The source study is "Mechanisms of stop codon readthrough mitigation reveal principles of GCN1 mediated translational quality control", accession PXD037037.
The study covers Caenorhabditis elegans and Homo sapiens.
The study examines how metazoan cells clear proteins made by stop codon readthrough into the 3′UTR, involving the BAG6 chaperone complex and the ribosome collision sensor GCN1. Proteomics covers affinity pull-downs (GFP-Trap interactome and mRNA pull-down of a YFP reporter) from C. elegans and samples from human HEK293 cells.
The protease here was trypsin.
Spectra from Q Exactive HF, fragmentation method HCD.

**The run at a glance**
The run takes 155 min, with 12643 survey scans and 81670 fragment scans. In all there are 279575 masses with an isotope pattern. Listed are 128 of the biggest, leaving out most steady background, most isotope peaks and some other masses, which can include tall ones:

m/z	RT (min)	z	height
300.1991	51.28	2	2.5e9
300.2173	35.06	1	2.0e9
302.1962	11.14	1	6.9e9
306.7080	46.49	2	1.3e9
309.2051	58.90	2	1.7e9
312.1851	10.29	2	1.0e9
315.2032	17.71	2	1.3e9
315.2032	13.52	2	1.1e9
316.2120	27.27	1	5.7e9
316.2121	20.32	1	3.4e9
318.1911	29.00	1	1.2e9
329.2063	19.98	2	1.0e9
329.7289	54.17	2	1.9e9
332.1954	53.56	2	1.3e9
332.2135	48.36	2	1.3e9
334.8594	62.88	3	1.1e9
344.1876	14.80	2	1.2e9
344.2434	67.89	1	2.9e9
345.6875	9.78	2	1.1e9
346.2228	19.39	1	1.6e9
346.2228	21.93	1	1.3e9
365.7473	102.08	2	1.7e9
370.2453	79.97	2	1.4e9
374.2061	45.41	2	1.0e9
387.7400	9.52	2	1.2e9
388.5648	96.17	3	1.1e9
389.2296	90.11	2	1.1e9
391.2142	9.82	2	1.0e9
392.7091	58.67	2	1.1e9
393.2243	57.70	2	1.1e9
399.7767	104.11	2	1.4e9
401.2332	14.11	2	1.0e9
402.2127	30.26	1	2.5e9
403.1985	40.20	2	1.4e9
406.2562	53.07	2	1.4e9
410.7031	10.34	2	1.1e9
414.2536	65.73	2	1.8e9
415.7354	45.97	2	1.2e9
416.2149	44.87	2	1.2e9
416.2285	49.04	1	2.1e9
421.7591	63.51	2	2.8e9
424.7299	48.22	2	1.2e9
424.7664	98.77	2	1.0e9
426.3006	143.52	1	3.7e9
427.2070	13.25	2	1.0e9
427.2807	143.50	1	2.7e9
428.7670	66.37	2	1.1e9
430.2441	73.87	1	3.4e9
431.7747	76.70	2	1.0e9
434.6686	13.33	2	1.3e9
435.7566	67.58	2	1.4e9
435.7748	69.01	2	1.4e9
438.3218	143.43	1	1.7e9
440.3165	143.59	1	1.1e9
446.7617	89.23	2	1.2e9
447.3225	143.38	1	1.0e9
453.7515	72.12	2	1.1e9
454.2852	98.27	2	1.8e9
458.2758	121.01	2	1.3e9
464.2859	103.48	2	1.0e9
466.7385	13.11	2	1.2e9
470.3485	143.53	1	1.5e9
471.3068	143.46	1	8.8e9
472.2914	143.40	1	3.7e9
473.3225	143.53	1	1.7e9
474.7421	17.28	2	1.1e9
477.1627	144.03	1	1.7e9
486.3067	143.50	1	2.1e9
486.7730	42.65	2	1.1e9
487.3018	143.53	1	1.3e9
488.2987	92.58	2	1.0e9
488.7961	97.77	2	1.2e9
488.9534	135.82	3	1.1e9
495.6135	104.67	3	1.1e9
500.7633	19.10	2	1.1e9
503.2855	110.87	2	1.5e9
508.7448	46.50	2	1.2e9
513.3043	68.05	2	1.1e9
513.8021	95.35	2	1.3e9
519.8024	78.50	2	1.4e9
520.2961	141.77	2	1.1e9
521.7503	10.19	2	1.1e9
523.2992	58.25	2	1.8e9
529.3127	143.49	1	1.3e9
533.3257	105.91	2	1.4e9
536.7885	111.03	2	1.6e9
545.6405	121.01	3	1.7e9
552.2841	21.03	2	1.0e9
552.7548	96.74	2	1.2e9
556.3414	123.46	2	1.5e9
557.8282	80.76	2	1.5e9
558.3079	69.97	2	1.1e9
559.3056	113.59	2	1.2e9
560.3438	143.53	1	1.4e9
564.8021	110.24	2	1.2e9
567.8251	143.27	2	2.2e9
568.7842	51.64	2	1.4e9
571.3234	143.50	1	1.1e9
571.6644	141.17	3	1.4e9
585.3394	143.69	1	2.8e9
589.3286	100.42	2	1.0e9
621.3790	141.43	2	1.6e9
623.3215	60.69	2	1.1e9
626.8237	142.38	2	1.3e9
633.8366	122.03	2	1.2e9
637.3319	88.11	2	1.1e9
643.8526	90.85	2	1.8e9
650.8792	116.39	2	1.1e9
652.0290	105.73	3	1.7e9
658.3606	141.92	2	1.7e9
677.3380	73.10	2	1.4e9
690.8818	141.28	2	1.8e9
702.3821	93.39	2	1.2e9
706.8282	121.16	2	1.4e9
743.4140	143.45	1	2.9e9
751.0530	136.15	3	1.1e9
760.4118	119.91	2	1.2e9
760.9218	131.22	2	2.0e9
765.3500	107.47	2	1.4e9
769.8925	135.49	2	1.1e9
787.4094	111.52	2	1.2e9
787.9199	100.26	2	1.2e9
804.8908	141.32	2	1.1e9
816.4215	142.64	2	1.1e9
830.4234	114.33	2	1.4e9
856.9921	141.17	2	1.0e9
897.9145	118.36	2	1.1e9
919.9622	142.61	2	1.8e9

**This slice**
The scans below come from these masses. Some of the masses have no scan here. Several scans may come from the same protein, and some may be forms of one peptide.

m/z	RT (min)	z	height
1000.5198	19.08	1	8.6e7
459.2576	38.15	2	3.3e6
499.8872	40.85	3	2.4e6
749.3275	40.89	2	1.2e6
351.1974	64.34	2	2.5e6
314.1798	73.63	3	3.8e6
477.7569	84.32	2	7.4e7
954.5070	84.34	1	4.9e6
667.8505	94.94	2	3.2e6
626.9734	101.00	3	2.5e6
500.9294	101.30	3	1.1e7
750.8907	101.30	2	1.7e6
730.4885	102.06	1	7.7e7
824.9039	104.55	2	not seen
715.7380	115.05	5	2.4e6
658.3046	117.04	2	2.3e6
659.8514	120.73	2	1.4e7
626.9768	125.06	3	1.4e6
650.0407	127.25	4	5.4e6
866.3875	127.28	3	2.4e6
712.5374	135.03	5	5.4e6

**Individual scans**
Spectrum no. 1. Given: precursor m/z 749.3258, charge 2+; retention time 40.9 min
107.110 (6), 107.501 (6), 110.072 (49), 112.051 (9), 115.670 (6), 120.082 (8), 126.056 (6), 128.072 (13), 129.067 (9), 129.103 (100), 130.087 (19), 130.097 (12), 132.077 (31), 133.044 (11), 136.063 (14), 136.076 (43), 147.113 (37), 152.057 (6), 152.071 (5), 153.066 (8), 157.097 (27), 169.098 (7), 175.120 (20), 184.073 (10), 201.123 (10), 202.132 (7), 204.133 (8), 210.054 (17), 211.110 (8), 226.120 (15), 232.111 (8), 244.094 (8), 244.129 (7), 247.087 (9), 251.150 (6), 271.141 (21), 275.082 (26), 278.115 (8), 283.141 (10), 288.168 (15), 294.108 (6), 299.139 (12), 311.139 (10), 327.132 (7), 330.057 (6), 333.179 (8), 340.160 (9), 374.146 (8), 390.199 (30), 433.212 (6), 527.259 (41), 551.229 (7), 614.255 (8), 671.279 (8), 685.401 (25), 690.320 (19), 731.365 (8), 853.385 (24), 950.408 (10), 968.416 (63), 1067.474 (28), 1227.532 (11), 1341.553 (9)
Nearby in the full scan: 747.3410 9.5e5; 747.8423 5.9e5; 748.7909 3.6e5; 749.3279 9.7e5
Putative peptide: GVNC[Carbamidomethyl]VDYYHGGEK
Confidence in the match: 0.99
Alternatives: none close
Fragment matches: 147.11 [y1], 333.18 [y3], 390.20 [y4], 527.26 [y5], 690.32 [y6], 853.39 [y7], 968.42 [y8], 1067.47 [y9], 1227.53 [y10], 614.26 [y10++], 1341.55 [y11], 671.28 [y11++], 157.10 [b2], 271.14 [b3], 130.09 [y1-NH3], 950.41 [y8-H2O], 129.10 [a2], 244.09 [int GGE], 247.09 [int NC[Carbamidomethyl]-CO], 275.08 [int NC[Carbamidomethyl]], 299.14 [int YY-CO], 327.13 [int YY], 110.07 [H immonium], 133.04 [C(cam) immonium], 136.08 [Y immonium]

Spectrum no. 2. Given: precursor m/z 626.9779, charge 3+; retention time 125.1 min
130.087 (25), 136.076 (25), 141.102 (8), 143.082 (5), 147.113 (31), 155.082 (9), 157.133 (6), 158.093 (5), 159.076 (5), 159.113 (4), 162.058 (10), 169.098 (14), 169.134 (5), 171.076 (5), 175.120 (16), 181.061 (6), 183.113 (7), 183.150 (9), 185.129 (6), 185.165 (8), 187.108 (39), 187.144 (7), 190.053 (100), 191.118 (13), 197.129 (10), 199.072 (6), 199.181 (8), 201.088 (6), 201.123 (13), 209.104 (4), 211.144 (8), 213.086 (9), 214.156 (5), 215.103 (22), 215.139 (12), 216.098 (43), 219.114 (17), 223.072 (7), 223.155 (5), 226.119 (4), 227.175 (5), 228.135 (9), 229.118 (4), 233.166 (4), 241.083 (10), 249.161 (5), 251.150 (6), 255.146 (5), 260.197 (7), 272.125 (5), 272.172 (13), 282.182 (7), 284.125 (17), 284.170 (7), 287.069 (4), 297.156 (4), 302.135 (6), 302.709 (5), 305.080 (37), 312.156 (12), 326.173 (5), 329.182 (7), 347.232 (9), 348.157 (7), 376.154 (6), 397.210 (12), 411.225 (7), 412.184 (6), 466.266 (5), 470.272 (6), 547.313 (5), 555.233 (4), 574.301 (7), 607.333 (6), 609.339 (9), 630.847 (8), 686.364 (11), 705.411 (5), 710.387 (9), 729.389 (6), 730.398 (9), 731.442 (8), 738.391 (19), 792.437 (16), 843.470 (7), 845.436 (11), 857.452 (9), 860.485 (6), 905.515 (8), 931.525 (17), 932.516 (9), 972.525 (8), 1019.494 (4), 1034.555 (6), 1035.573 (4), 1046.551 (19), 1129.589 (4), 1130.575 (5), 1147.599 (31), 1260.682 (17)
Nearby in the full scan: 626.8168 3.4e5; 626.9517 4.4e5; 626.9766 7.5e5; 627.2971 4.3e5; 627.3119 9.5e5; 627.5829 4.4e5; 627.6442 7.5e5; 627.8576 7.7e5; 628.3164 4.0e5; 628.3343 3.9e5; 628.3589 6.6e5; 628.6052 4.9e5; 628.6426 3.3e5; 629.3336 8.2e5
Putative peptide: [Acetyl]-M[Oxidation]DVSQLTDAELRDSLK
Confidence in the match: 0.99
Alternatives: none close
Fragment matches: 147.11 [y1], 260.20 [y2], 347.23 [y3], 731.44 [y6], 860.49 [y7], 931.53 [y8], 466.27 [y8++], 1046.55 [y9], 1147.60 [y10], 574.30 [y10++], 1260.68 [y11], 630.85 [y11++], 738.39 [y13++], 845.44 [y15++], 190.05 [b1], 305.08 [b2], 130.09 [y1-NH3], 1129.59 [y10-H2O], 1130.58 [y10-NH3], 686.36 [y12-NH3++], 729.39 [y13-H2O++], 241.08 [b2-CH4SO], 287.07 [b2-H2O], 162.06 [a1], 376.15 [a3], 284.13 [int DVS-H2O], 302.14 [int DVS], 329.18 [int SQL], 470.27 [int AELR]

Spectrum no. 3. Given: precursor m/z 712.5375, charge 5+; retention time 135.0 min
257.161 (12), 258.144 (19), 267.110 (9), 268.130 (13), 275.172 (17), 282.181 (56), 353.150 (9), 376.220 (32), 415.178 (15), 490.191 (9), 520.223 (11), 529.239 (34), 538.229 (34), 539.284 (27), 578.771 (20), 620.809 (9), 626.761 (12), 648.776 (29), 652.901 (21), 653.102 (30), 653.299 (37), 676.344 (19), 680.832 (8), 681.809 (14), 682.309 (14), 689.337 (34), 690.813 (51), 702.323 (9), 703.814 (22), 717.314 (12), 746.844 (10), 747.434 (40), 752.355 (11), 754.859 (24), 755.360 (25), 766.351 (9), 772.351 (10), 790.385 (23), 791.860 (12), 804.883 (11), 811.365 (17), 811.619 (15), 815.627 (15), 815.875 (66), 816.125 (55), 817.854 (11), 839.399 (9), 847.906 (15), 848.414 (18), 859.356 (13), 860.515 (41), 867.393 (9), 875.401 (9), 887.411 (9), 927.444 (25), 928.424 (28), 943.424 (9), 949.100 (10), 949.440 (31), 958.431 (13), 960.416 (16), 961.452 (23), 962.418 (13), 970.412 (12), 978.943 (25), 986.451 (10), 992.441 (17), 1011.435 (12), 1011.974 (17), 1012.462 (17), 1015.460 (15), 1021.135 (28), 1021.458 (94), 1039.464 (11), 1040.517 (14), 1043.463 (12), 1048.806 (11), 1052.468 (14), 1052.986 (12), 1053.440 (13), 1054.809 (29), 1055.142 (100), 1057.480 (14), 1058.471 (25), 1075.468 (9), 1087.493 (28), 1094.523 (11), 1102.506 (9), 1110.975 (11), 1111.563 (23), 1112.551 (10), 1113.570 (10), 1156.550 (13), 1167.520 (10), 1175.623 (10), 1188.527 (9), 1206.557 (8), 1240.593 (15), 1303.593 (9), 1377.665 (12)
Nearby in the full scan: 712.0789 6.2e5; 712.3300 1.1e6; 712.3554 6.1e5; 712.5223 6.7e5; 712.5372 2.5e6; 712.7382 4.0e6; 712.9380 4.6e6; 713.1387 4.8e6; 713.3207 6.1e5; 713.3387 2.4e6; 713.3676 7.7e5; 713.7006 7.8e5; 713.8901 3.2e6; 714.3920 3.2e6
Putative peptide: unknown

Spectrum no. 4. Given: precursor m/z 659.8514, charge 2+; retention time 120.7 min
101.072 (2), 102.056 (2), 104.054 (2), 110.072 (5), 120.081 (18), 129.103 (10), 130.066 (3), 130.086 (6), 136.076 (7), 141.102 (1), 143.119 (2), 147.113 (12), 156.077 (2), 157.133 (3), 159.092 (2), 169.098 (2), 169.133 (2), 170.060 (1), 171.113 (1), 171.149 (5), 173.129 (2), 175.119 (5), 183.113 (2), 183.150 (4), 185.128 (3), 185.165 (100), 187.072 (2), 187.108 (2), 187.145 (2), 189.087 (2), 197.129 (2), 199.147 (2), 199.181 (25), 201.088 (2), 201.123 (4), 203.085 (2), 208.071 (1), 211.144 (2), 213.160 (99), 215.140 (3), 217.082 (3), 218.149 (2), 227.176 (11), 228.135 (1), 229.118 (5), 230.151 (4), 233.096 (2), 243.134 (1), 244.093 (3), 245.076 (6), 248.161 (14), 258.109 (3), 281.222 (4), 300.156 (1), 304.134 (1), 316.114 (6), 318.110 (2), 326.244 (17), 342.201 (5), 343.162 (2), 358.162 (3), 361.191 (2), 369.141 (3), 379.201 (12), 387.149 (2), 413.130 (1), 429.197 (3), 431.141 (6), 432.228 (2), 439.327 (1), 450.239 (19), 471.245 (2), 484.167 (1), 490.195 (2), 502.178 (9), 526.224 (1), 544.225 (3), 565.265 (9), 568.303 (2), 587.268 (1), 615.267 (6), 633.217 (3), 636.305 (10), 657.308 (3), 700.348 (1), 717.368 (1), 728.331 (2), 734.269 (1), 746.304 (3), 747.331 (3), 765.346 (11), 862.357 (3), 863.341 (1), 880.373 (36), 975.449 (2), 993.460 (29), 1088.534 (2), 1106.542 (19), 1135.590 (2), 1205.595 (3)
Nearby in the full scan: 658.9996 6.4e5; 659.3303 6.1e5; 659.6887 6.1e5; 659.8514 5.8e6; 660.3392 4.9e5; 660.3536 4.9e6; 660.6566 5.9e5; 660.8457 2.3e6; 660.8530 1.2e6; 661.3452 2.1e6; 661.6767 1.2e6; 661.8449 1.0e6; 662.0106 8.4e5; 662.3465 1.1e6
Putative peptide: LVILDEADAMTK
Confidence in the match: 0.99
Alternatives: none close
Fragment matches: 147.11 [y1], 248.16 [y2], 379.20 [y3], 450.24 [y4], 565.27 [y5], 636.31 [y6], 765.35 [y7], 880.37 [y8], 993.46 [y9], 1106.54 [y10], 213.16 [b2], 326.24 [b3], 439.33 [b4], 129.10 [y1-H2O], 130.09 [y1-NH3], 230.15 [y2-H2O], 361.19 [y3-H2O], 432.23 [y4-H2O], 747.33 [y7-H2O], 862.36 [y8-H2O], 863.34 [y8-NH3], 975.45 [y9-H2O], 1088.53 [y10-H2O], 185.17 [a2], 187.07 [int AD], 199.18 [int IL-CO], 201.09 [int EA], 201.12 [int LD-CO], 203.09 [int AM], 217.08 [int DE-CO], 227.18 [int IL], 229.12 [int LD], 233.10 [int MT], 245.08 [int DE], 258.11 [int ADA], 304.13 [int AMT], 316.11 [int DEA], 318.11 [int DAM], 342.20 [int ILD], 358.16 [int LDE], 387.15 [int EADA], 429.20 [int LDEA], 431.14 [int DEAD], 471.25 [int ILDE], 102.06 [E immonium], 104.05 [M immonium]

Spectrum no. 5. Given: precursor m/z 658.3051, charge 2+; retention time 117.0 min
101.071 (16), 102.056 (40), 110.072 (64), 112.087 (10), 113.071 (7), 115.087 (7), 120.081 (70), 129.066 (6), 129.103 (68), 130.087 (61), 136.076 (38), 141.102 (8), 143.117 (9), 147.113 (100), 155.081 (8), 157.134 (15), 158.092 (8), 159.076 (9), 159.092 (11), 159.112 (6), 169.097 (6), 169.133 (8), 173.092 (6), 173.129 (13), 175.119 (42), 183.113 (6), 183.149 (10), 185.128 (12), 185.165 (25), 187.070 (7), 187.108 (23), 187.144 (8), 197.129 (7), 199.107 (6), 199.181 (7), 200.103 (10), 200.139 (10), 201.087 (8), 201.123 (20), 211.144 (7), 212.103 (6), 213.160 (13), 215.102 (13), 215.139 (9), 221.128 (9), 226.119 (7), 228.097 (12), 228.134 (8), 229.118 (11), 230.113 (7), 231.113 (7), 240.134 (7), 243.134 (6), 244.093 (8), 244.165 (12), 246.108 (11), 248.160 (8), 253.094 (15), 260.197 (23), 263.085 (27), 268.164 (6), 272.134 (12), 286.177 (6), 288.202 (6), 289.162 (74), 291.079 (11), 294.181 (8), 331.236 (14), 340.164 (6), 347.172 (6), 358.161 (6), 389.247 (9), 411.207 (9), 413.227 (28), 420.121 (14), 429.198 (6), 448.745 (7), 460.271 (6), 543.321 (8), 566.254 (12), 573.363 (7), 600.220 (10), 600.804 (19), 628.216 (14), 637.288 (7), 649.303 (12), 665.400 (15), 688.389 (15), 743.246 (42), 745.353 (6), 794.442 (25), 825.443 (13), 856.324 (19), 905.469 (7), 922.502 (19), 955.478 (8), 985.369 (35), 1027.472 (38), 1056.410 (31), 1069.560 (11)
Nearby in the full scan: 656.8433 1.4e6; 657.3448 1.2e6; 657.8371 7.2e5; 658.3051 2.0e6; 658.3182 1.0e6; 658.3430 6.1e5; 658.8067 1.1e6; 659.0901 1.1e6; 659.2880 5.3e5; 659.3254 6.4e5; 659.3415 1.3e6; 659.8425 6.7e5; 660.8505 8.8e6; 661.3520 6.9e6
Putative peptide: C[Pyro-carbamidomethyl]FEAHDIEALK
Confidence in the match: 0.75
Alternatives: none close
Fragment matches: 147.11 [y1], 260.20 [y2], 331.24 [y3], 460.27 [y4], 573.36 [y5], 688.39 [y6], 825.44 [y7], 413.23 [y7++], 448.75 [y8++], 291.08 [b2], 420.12 [b3], 628.22 [b5], 743.25 [b6], 856.32 [b7], 985.37 [b8], 1056.41 [b9], 129.10 [y1-H2O], 130.09 [y1-NH3], 263.09 [a2], 600.22 [a5], 649.30 [parent-H2O++], 358.16 [int DIE], 429.20 [int DIEA], 102.06 [E immonium], 110.07 [H immonium], 120.08 [F immonium]

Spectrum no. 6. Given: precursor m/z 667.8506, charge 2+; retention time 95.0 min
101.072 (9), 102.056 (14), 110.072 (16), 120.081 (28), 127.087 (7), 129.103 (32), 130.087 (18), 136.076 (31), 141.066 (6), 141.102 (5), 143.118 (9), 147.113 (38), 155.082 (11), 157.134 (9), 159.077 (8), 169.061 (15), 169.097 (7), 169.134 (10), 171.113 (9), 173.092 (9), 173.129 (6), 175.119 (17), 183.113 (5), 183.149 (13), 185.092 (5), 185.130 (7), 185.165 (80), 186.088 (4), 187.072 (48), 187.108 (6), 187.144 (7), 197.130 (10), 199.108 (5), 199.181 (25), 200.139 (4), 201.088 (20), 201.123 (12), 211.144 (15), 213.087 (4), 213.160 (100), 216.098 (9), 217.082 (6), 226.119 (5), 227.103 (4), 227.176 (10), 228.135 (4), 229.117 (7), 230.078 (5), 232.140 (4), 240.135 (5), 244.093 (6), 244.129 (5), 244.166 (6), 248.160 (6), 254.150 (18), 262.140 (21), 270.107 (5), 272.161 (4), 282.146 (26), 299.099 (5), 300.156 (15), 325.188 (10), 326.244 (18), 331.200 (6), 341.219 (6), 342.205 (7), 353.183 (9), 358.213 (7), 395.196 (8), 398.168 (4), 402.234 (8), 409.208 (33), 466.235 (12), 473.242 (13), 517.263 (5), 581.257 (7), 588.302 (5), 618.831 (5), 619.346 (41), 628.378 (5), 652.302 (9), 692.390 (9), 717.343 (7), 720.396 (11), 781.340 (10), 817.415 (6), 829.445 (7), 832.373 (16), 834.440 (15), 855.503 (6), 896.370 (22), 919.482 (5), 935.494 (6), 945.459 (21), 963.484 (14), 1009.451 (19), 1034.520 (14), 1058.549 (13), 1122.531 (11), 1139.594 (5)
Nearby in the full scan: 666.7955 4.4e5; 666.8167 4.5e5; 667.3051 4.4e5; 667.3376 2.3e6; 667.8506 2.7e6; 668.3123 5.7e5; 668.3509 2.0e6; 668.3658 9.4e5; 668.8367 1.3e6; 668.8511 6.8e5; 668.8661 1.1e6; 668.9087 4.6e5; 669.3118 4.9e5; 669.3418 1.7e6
Against scan 4, the neutral mass is about 16.00 Da heavier. Shared peaks include scan 4's b2, b3, y1 and y2. Shifted by that mass: that scan's y3 to 395.20, y4 to 466.24, y5 to 581.26, y6 to 652.30, y7 to 781.34.
Putative peptide: LVILDEADAM[Oxidation]TK
Confidence in the match: 0.99
Alternatives: none close
Fragment matches: 147.11 [y1], 248.16 [y2], 395.20 [y3], 466.24 [y4], 581.26 [y5], 652.30 [y6], 781.34 [y7], 896.37 [y8], 1009.45 [y9], 1122.53 [y10], 213.16 [b2], 326.24 [b3], 129.10 [y1-H2O], 130.09 [y1-NH3], 331.20 [y3-CH4SO], 402.23 [y4-CH4SO], 517.26 [y5-CH4SO], 588.30 [y6-CH4SO], 717.34 [y7-CH4SO], 832.37 [y8-CH4SO], 945.46 [y9-CH4SO], 185.17 [a2], 342.21 [int ILD], 102.06 [E immonium]

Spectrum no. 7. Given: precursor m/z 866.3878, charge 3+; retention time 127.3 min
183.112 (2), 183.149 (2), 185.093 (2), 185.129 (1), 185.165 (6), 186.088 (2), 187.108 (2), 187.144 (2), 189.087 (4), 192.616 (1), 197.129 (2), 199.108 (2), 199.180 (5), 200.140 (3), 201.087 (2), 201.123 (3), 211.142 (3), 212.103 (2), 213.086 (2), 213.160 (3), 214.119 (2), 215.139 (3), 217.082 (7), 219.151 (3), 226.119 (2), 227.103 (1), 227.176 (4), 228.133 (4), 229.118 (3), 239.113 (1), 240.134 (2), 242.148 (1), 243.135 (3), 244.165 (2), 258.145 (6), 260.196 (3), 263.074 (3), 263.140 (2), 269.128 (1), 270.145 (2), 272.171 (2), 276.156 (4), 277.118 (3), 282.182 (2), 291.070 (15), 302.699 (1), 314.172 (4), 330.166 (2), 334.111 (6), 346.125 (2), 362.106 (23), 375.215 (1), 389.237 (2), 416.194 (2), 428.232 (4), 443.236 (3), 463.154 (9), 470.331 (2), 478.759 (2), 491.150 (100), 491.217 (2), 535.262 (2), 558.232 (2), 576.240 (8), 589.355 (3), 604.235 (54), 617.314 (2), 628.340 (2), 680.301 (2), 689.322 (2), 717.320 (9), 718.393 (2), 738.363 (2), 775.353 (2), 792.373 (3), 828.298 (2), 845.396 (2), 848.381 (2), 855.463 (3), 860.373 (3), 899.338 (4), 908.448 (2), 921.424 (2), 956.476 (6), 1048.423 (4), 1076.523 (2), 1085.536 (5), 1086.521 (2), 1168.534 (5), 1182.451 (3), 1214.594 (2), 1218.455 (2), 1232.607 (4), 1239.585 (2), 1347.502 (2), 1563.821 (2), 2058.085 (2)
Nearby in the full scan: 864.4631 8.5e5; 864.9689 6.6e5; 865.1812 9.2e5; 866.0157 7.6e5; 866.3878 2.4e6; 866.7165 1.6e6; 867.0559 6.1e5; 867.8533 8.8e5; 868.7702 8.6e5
Putative peptide: TDEEDTHAMSTFFETHESLLEK
Confidence in the match: 0.90
Alternatives: none close
Fragment matches: 276.16 [y2], 389.24 [y3], 589.36 [y5], 718.39 [y6], 855.46 [y7], 428.23 [y7++], 478.76 [y8++], 1085.54 [y9], 1232.61 [y10], 217.08 [b2], 346.13 [b3], 828.30 [b7], 899.34 [b8], 1218.46 [b11], 1048.42 [b18++], 258.15 [y2-H2O], 1214.59 [y10-H2O], 1347.50 [b12-H2O], 189.09 [a2], 860.37 [parent-H2O+++]

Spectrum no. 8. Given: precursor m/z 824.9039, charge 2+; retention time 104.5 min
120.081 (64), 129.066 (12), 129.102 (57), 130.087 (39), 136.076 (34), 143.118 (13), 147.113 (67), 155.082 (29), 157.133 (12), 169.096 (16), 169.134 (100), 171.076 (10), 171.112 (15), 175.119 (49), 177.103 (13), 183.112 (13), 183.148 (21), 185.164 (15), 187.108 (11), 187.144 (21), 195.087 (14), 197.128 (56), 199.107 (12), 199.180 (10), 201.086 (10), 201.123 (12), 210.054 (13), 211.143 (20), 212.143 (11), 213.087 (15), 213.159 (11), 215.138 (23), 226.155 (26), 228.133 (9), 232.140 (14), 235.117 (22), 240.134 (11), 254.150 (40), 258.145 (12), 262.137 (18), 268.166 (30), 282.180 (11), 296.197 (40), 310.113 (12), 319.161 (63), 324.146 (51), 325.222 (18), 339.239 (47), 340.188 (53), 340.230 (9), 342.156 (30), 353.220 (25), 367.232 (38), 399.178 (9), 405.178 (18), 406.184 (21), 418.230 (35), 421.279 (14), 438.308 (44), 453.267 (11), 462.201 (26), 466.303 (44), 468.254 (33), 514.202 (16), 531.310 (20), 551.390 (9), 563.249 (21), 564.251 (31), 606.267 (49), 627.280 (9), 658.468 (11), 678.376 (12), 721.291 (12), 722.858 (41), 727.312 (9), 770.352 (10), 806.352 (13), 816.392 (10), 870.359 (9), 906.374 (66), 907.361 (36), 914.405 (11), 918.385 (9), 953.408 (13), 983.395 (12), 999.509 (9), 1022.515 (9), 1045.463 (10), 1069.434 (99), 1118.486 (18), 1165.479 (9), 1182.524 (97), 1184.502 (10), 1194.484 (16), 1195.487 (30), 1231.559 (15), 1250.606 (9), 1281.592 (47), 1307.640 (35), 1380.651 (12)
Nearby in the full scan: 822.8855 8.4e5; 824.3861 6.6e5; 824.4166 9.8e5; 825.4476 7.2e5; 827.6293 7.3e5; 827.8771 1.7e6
Putative peptide: GFHGDLNETFLVGDK
Confidence in the match: 0.99
Alternatives: none close
Fragment matches: 147.11 [y1], 262.14 [y2], 319.16 [y3], 418.23 [y4], 531.31 [y5], 678.38 [y6], 1022.52 [y9], 1250.61 [y11], 1307.64 [y12], 722.86 [y13++], 342.16 [b3], 399.18 [b4], 514.20 [b5], 627.28 [b6], 870.36 [b8], 1118.49 [b10], 1231.56 [b11], 129.10 [y1-H2O], 130.09 [y1-NH3], 324.15 [b3-H2O], 953.41 [b9-H2O], 177.10 [a2], 816.39 [parent-NH3++], 310.11 [int HGD], 120.08 [F immonium]

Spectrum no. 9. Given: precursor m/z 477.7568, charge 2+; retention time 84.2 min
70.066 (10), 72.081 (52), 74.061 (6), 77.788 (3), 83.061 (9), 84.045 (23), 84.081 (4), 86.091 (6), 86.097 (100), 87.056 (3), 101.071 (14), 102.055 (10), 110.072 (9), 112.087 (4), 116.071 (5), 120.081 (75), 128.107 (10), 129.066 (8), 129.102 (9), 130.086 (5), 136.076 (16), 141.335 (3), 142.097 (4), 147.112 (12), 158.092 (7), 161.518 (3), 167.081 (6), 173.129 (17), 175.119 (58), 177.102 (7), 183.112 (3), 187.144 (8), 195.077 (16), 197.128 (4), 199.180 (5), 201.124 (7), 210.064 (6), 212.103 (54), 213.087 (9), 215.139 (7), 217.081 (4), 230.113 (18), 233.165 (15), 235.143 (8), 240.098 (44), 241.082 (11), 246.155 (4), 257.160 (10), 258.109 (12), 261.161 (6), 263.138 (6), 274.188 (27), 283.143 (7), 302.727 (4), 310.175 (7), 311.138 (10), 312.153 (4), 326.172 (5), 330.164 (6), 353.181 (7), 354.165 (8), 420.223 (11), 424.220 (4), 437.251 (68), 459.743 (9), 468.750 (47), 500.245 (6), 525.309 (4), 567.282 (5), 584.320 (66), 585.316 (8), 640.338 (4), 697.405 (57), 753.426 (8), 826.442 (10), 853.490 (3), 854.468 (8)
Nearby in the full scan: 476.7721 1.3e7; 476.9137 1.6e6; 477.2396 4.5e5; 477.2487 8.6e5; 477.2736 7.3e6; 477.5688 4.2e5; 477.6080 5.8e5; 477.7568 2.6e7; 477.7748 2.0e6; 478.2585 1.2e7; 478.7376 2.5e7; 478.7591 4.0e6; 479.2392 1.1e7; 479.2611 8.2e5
Putative peptide: QELFYVR
Confidence in the match: 0.99
Alternatives: none close
Fragment matches: 175.12 [y1], 274.19 [y2], 437.25 [y3], 584.32 [y4], 697.41 [y5], 826.44 [y6], 258.11 [b2], 158.09 [y1-NH3], 257.16 [y2-NH3], 420.22 [y3-NH3], 240.10 [b2-H2O], 241.08 [b2-NH3], 353.18 [b3-H2O], 354.17 [b3-NH3], 101.07 [a1], 230.11 [a2], 468.75 [parent-H2O++], 233.17 [int LF-CO], 235.14 [int YV-CO], 261.16 [int LF], 263.14 [int YV], 283.14 [int FY-CO], 311.14 [int FY], 424.22 [int LFY], 72.08 [V immonium], 84.05 [E-H2O immonium], 86.10 [L/I immonium], 102.06 [E immonium], 112.09 [R-NH3 immonium], 120.08 [F immonium], 136.08 [Y immonium]

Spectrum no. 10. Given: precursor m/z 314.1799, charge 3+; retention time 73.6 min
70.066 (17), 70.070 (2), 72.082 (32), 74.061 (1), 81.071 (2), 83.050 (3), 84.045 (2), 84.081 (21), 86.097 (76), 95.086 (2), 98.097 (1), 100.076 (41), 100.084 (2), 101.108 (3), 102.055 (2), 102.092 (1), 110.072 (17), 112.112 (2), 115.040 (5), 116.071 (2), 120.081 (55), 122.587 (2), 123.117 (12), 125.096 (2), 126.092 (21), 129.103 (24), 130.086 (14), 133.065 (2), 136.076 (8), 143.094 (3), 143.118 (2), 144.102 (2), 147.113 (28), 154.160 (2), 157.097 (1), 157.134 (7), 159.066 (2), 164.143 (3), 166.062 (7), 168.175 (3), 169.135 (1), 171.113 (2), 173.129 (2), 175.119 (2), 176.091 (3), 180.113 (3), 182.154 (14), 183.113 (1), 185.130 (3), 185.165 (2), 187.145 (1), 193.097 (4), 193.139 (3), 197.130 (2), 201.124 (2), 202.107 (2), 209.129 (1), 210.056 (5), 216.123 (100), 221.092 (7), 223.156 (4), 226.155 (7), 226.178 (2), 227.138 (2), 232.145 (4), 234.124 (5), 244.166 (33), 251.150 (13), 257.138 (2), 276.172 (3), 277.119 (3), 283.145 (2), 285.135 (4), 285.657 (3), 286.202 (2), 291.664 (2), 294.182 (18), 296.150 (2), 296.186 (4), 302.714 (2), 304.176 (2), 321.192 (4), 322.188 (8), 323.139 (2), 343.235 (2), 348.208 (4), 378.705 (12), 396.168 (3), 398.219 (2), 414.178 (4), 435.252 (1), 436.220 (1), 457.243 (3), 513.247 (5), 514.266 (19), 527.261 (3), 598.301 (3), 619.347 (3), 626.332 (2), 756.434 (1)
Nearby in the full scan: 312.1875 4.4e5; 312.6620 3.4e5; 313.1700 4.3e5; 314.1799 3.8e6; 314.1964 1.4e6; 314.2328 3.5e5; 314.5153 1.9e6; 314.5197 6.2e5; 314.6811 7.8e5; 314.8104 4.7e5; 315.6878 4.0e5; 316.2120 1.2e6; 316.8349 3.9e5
Putative peptide: ALHFEVPK
Confidence in the match: 0.98
Alternatives: none close
Fragment matches: 147.11 [y1], 74.06 [y1++], 244.17 [y2], 122.59 [y2++], 343.24 [y3], 619.35 [y5], 378.71 [y6++], 435.25 [y7++], 185.13 [b2], 322.19 [b3], 598.30 [b5], 129.10 [y1-H2O], 130.09 [y1-NH3], 226.16 [y2-H2O], 227.14 [y2-NH3], 304.18 [b3-H2O], 157.13 [a2], 396.17 [int HFE-H2O], 398.22 [int LHF], 414.18 [int HFE], 513.25 [int HFEV], 527.26 [int LHFE], 70.07 [P immonium], 72.08 [V immonium], 84.05 [E-H2O immonium], 84.08 [K-NH3 immonium], 86.10 [L/I immonium], 101.11 [K immonium], 102.06 [E immonium], 110.07 [H immonium], 120.08 [F immonium]

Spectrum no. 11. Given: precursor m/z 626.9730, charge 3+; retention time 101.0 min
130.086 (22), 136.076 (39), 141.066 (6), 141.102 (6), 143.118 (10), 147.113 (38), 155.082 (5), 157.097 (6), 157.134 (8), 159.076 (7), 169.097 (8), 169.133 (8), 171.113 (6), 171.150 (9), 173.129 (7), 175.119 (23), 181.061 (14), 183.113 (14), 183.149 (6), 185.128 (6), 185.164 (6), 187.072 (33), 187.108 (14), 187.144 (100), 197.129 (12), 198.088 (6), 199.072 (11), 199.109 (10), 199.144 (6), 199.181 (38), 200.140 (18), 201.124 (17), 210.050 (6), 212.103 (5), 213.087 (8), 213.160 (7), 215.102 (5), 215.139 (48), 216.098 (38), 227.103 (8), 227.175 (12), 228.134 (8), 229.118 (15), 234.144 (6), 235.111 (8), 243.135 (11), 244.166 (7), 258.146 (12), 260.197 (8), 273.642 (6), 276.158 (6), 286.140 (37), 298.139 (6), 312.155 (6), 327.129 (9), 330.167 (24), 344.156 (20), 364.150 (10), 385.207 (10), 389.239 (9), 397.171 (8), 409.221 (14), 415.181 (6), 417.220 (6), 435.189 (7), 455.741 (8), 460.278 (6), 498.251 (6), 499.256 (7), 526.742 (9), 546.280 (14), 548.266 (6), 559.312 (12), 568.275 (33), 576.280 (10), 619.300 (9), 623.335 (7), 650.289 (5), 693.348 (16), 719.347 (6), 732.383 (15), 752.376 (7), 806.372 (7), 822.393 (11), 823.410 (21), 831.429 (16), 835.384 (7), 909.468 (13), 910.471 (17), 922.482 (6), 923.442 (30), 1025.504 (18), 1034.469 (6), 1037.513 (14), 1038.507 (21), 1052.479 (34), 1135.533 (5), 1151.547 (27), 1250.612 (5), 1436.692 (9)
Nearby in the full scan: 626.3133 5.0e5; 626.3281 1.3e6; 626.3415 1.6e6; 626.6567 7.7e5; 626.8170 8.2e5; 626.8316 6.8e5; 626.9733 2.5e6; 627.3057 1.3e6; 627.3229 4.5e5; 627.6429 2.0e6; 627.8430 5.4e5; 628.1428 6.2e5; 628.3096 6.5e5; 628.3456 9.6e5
Putative peptide: SQQVGEVVETEFHAYR
Confidence in the match: 0.99
Alternatives: none close
Fragment matches: 175.12 [y1], 409.22 [y3], 546.28 [y4], 273.64 [y4++], 693.35 [y5], 822.39 [y6], 923.44 [y7], 1052.48 [y8], 526.74 [y8++], 1151.55 [y9], 576.28 [y9++], 1250.61 [y10], 1436.69 [y12], 216.10 [b2], 344.16 [b3], 1034.47 [y8-H2O], 823.41 [y14-H2O++], 198.09 [b2-H2O], 199.07 [b2-NH3], 327.13 [b3-NH3], 286.14 [int VGE], 312.16 [int VET-H2O], 330.17 [int VET], 385.21 [int VGEV], 136.08 [Y immonium]

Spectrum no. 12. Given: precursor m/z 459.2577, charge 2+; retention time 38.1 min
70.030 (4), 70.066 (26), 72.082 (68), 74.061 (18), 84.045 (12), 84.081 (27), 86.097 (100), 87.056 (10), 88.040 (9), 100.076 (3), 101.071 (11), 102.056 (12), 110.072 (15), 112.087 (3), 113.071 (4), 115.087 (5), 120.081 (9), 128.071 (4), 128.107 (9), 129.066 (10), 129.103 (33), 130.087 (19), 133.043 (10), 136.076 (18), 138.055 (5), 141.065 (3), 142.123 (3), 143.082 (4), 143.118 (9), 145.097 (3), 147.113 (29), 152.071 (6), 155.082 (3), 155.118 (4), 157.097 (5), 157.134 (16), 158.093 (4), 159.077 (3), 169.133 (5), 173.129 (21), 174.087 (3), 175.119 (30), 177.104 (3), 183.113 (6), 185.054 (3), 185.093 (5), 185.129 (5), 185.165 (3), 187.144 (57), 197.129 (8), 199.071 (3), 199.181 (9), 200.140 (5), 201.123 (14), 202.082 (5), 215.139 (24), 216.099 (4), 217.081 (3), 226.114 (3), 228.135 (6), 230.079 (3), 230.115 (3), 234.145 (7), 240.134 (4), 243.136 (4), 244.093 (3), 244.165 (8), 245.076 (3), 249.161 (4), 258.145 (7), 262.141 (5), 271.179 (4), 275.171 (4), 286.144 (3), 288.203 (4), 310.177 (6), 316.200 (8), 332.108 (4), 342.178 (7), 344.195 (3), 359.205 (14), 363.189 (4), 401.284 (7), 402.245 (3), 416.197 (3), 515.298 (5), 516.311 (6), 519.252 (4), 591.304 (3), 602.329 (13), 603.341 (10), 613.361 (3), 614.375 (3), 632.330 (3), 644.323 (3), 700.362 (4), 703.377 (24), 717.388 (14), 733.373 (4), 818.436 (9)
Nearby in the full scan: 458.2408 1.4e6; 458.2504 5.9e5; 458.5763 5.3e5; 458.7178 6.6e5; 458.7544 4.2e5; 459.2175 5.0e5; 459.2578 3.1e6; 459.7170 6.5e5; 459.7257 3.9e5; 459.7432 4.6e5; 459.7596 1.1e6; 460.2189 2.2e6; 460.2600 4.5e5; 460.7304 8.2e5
Putative peptide: VTNSDIIR
Confidence in the match: 0.99
Alternatives: none close
Fragment matches: 175.12 [y1], 288.20 [y2], 401.28 [y3], 516.31 [y4], 603.34 [y5], 717.39 [y6], 359.21 [y6++], 818.44 [y7], 201.12 [b2], 158.09 [y1-NH3], 271.18 [y2-NH3], 700.36 [y6-NH3], 183.11 [b2-H2O], 173.13 [a2], 72.08 [V immonium], 74.06 [T immonium], 86.10 [L/I immonium], 87.06 [N immonium], 88.04 [D immonium], 112.09 [R-NH3 immonium]

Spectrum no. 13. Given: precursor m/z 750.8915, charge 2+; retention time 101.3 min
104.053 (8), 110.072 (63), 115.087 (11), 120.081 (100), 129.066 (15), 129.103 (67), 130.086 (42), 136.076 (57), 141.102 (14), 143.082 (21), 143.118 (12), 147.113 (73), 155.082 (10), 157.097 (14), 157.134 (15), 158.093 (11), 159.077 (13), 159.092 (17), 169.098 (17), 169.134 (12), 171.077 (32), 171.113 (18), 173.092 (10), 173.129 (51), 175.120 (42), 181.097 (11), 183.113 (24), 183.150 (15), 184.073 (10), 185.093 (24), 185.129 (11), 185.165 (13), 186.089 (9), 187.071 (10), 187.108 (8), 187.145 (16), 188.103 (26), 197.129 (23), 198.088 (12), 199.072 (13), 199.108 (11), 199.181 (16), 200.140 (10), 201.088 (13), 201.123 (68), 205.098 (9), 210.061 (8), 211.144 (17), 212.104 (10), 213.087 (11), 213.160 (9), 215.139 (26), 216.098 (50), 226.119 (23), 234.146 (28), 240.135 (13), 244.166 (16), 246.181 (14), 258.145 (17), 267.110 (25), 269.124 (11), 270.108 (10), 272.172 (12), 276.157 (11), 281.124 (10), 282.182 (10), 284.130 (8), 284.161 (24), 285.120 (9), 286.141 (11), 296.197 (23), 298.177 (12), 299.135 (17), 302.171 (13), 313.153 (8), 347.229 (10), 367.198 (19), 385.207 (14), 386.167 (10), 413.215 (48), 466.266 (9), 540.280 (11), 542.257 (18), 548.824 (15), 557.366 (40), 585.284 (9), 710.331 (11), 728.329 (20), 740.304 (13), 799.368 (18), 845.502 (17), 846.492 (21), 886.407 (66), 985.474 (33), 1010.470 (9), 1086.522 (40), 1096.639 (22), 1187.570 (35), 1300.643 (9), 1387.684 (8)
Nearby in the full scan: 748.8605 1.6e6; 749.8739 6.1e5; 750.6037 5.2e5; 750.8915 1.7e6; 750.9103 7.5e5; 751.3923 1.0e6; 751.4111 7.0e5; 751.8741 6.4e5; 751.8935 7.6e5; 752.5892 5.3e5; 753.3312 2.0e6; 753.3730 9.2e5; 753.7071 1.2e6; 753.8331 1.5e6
Putative peptide: ISLTTVSAWEHEK
Confidence in the match: 0.99
Alternatives: none close
Fragment matches: 147.11 [y1], 276.16 [y2], 413.22 [y3], 542.26 [y4], 799.37 [y6], 886.41 [y7], 985.47 [y8], 1086.52 [y9], 1187.57 [y10], 1300.64 [y11], 1387.68 [y12], 201.12 [b2], 129.10 [y1-H2O], 130.09 [y1-NH3], 258.15 [y2-H2O], 710.33 [y5-H2O], 585.28 [y10-H2O++], 183.11 [b2-H2O], 296.20 [b3-H2O], 173.13 [a2], 284.16 [int SLT-H2O], 302.17 [int SLT], 110.07 [H immonium], 159.09 [W immonium]

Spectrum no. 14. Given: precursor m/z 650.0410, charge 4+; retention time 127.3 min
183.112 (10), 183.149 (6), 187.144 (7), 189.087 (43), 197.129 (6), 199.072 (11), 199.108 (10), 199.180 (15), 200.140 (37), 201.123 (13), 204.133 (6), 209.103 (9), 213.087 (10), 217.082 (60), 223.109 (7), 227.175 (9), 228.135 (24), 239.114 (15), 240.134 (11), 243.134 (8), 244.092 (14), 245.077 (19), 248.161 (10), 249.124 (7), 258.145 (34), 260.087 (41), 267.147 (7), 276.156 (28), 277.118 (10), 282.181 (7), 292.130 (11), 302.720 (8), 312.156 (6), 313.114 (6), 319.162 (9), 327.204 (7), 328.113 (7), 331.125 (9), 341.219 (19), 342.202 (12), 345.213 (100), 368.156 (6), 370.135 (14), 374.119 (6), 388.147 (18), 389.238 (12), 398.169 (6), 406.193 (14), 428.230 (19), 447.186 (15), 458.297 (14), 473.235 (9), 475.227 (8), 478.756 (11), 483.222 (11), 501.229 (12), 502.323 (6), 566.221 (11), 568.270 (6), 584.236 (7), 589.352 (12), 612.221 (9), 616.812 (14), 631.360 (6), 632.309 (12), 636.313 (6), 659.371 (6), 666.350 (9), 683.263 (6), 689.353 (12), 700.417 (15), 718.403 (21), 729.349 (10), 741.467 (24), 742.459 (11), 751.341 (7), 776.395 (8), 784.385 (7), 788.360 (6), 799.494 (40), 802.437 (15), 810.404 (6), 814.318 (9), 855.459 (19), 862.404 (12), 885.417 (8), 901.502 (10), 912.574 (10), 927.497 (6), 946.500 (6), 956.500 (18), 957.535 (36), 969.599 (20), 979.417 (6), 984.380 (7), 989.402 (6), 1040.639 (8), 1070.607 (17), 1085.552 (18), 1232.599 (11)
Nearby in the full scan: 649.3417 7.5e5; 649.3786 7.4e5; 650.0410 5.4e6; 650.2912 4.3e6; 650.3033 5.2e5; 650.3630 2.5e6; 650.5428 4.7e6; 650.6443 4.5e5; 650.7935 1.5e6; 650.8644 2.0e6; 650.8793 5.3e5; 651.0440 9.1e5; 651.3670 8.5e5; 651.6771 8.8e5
The same neutral mass as scan 7, in a different charge state and at about the same time. The peaks in common include scan 7's y3, y5, y6, y7, y7++, y8++, y9 and y10.
Putative peptide: TDEEDTHAMSTFFETHESLLEK
Confidence in the match: 0.99
Alternatives: none close
Fragment matches: 276.16 [y2], 389.24 [y3], 502.32 [y4], 589.35 [y5], 718.40 [y6], 855.46 [y7], 428.23 [y7++], 956.50 [y8], 478.76 [y8++], 1085.55 [y9], 1232.60 [y10], 616.81 [y10++], 784.39 [y13++], 885.42 [y15++], 636.31 [y16+++], 751.34 [y19+++], 217.08 [b2], 683.26 [b12++], 258.15 [y2-H2O], 199.07 [b2-H2O], 328.11 [b3-H2O], 189.09 [a2], 368.16 [int ETH], 374.12 [int DEE], 483.22 [int STFF]

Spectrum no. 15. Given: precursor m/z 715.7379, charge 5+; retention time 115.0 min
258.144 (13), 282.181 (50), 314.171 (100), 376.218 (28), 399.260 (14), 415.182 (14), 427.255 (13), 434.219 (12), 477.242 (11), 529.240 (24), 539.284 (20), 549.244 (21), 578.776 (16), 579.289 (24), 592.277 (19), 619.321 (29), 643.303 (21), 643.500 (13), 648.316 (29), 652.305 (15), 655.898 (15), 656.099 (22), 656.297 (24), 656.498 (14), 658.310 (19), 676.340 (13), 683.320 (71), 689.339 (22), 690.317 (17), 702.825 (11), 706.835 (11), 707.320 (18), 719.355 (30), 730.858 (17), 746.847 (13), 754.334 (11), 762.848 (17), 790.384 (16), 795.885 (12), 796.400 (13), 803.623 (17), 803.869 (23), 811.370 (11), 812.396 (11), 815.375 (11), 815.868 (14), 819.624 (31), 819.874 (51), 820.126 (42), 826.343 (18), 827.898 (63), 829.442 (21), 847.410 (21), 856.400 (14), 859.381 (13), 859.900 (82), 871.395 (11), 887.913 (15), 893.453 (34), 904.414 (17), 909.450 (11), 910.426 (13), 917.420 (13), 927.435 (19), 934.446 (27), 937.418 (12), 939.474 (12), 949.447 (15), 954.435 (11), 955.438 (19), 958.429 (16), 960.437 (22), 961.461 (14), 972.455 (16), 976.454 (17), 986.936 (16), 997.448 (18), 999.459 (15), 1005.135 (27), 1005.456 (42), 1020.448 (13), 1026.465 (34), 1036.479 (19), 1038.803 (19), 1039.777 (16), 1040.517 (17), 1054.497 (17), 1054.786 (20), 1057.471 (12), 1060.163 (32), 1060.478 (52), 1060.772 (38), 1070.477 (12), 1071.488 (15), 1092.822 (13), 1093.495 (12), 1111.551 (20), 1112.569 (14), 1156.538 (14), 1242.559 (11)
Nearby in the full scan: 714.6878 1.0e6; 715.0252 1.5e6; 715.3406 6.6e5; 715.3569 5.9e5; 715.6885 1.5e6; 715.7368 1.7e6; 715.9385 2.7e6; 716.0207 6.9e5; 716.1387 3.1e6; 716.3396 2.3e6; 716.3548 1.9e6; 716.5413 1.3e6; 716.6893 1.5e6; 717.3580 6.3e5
Putative peptide: no reliable match

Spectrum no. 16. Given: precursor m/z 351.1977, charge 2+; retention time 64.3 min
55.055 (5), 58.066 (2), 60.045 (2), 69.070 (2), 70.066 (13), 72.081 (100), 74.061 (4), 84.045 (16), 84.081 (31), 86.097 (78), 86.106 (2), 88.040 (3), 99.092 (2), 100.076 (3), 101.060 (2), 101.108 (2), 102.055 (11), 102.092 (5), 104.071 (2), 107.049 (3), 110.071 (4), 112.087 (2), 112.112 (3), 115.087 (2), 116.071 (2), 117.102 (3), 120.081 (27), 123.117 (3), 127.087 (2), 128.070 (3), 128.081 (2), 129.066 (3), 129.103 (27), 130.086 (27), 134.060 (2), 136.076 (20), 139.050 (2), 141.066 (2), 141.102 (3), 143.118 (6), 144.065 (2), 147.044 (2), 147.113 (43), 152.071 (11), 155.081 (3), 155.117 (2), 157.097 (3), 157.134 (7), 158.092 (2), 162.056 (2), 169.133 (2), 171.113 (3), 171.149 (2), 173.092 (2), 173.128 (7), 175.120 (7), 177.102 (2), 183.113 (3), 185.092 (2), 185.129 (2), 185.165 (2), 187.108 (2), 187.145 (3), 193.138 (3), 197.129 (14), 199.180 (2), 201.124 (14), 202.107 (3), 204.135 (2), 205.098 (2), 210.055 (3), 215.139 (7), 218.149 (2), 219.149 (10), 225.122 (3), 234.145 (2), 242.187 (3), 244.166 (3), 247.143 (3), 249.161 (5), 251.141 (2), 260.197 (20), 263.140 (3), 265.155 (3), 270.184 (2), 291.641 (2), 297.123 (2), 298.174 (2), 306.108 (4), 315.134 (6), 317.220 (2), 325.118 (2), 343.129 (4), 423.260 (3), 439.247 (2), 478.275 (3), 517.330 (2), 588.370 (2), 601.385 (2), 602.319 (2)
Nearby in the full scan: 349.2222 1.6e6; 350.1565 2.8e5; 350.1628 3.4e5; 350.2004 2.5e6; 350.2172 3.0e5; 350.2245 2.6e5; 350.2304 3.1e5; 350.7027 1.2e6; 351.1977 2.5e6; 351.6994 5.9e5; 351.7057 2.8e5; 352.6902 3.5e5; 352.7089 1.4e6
Putative peptide: unidentified

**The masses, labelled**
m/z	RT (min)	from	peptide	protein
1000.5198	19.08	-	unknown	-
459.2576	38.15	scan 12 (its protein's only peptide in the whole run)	VTNSDIIR	mppa-1 (rests on one peptide)
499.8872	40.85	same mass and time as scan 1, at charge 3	GVNC[Carbamidomethyl]VDYYHGGEK	copb-2
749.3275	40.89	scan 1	GVNC[Carbamidomethyl]VDYYHGGEK	copb-2
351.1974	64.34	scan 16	unknown	-
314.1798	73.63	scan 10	ALHFEVPK	npp-5
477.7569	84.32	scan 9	QELFYVR	NADH dehydrogenase [ubiquinone] 1 alpha subcomplex subunit 4 (Q9U2R7)
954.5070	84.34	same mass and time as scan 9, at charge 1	QELFYVR	NADH dehydrogenase [ubiquinone] 1 alpha subcomplex subunit 4 (Q9U2R7)
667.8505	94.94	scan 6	LVILDEADAM[Oxidation]TK	F44B9.8
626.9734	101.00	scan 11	SQQVGEVVETEFHAYR	nra-2
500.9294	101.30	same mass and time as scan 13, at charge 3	ISLTTVSAWEHEK	nra-2
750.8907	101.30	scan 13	ISLTTVSAWEHEK	nra-2
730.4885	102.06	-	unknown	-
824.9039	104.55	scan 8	GFHGDLNETFLVGDK	map-1
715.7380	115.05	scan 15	unknown	-
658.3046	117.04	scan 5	C[Pyro-carbamidomethyl]FEAHDIEALK (uncertain)	cdc-37, if the peptide is right
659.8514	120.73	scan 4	LVILDEADAMTK	F44B9.8
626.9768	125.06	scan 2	[Acetyl]-M[Oxidation]DVSQLTDAELRDSLK	emr-1
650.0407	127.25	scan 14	TDEEDTHAMSTFFETHESLLEK	cdc-37
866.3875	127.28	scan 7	TDEEDTHAMSTFFETHESLLEK	cdc-37
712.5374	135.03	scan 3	unknown	-

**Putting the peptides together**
- Scans 11 and 13: 2 peptides of Nicalin (nra-2, A5JYX8). These scans cover residues 30-45 and 363-375 of its 563 residues.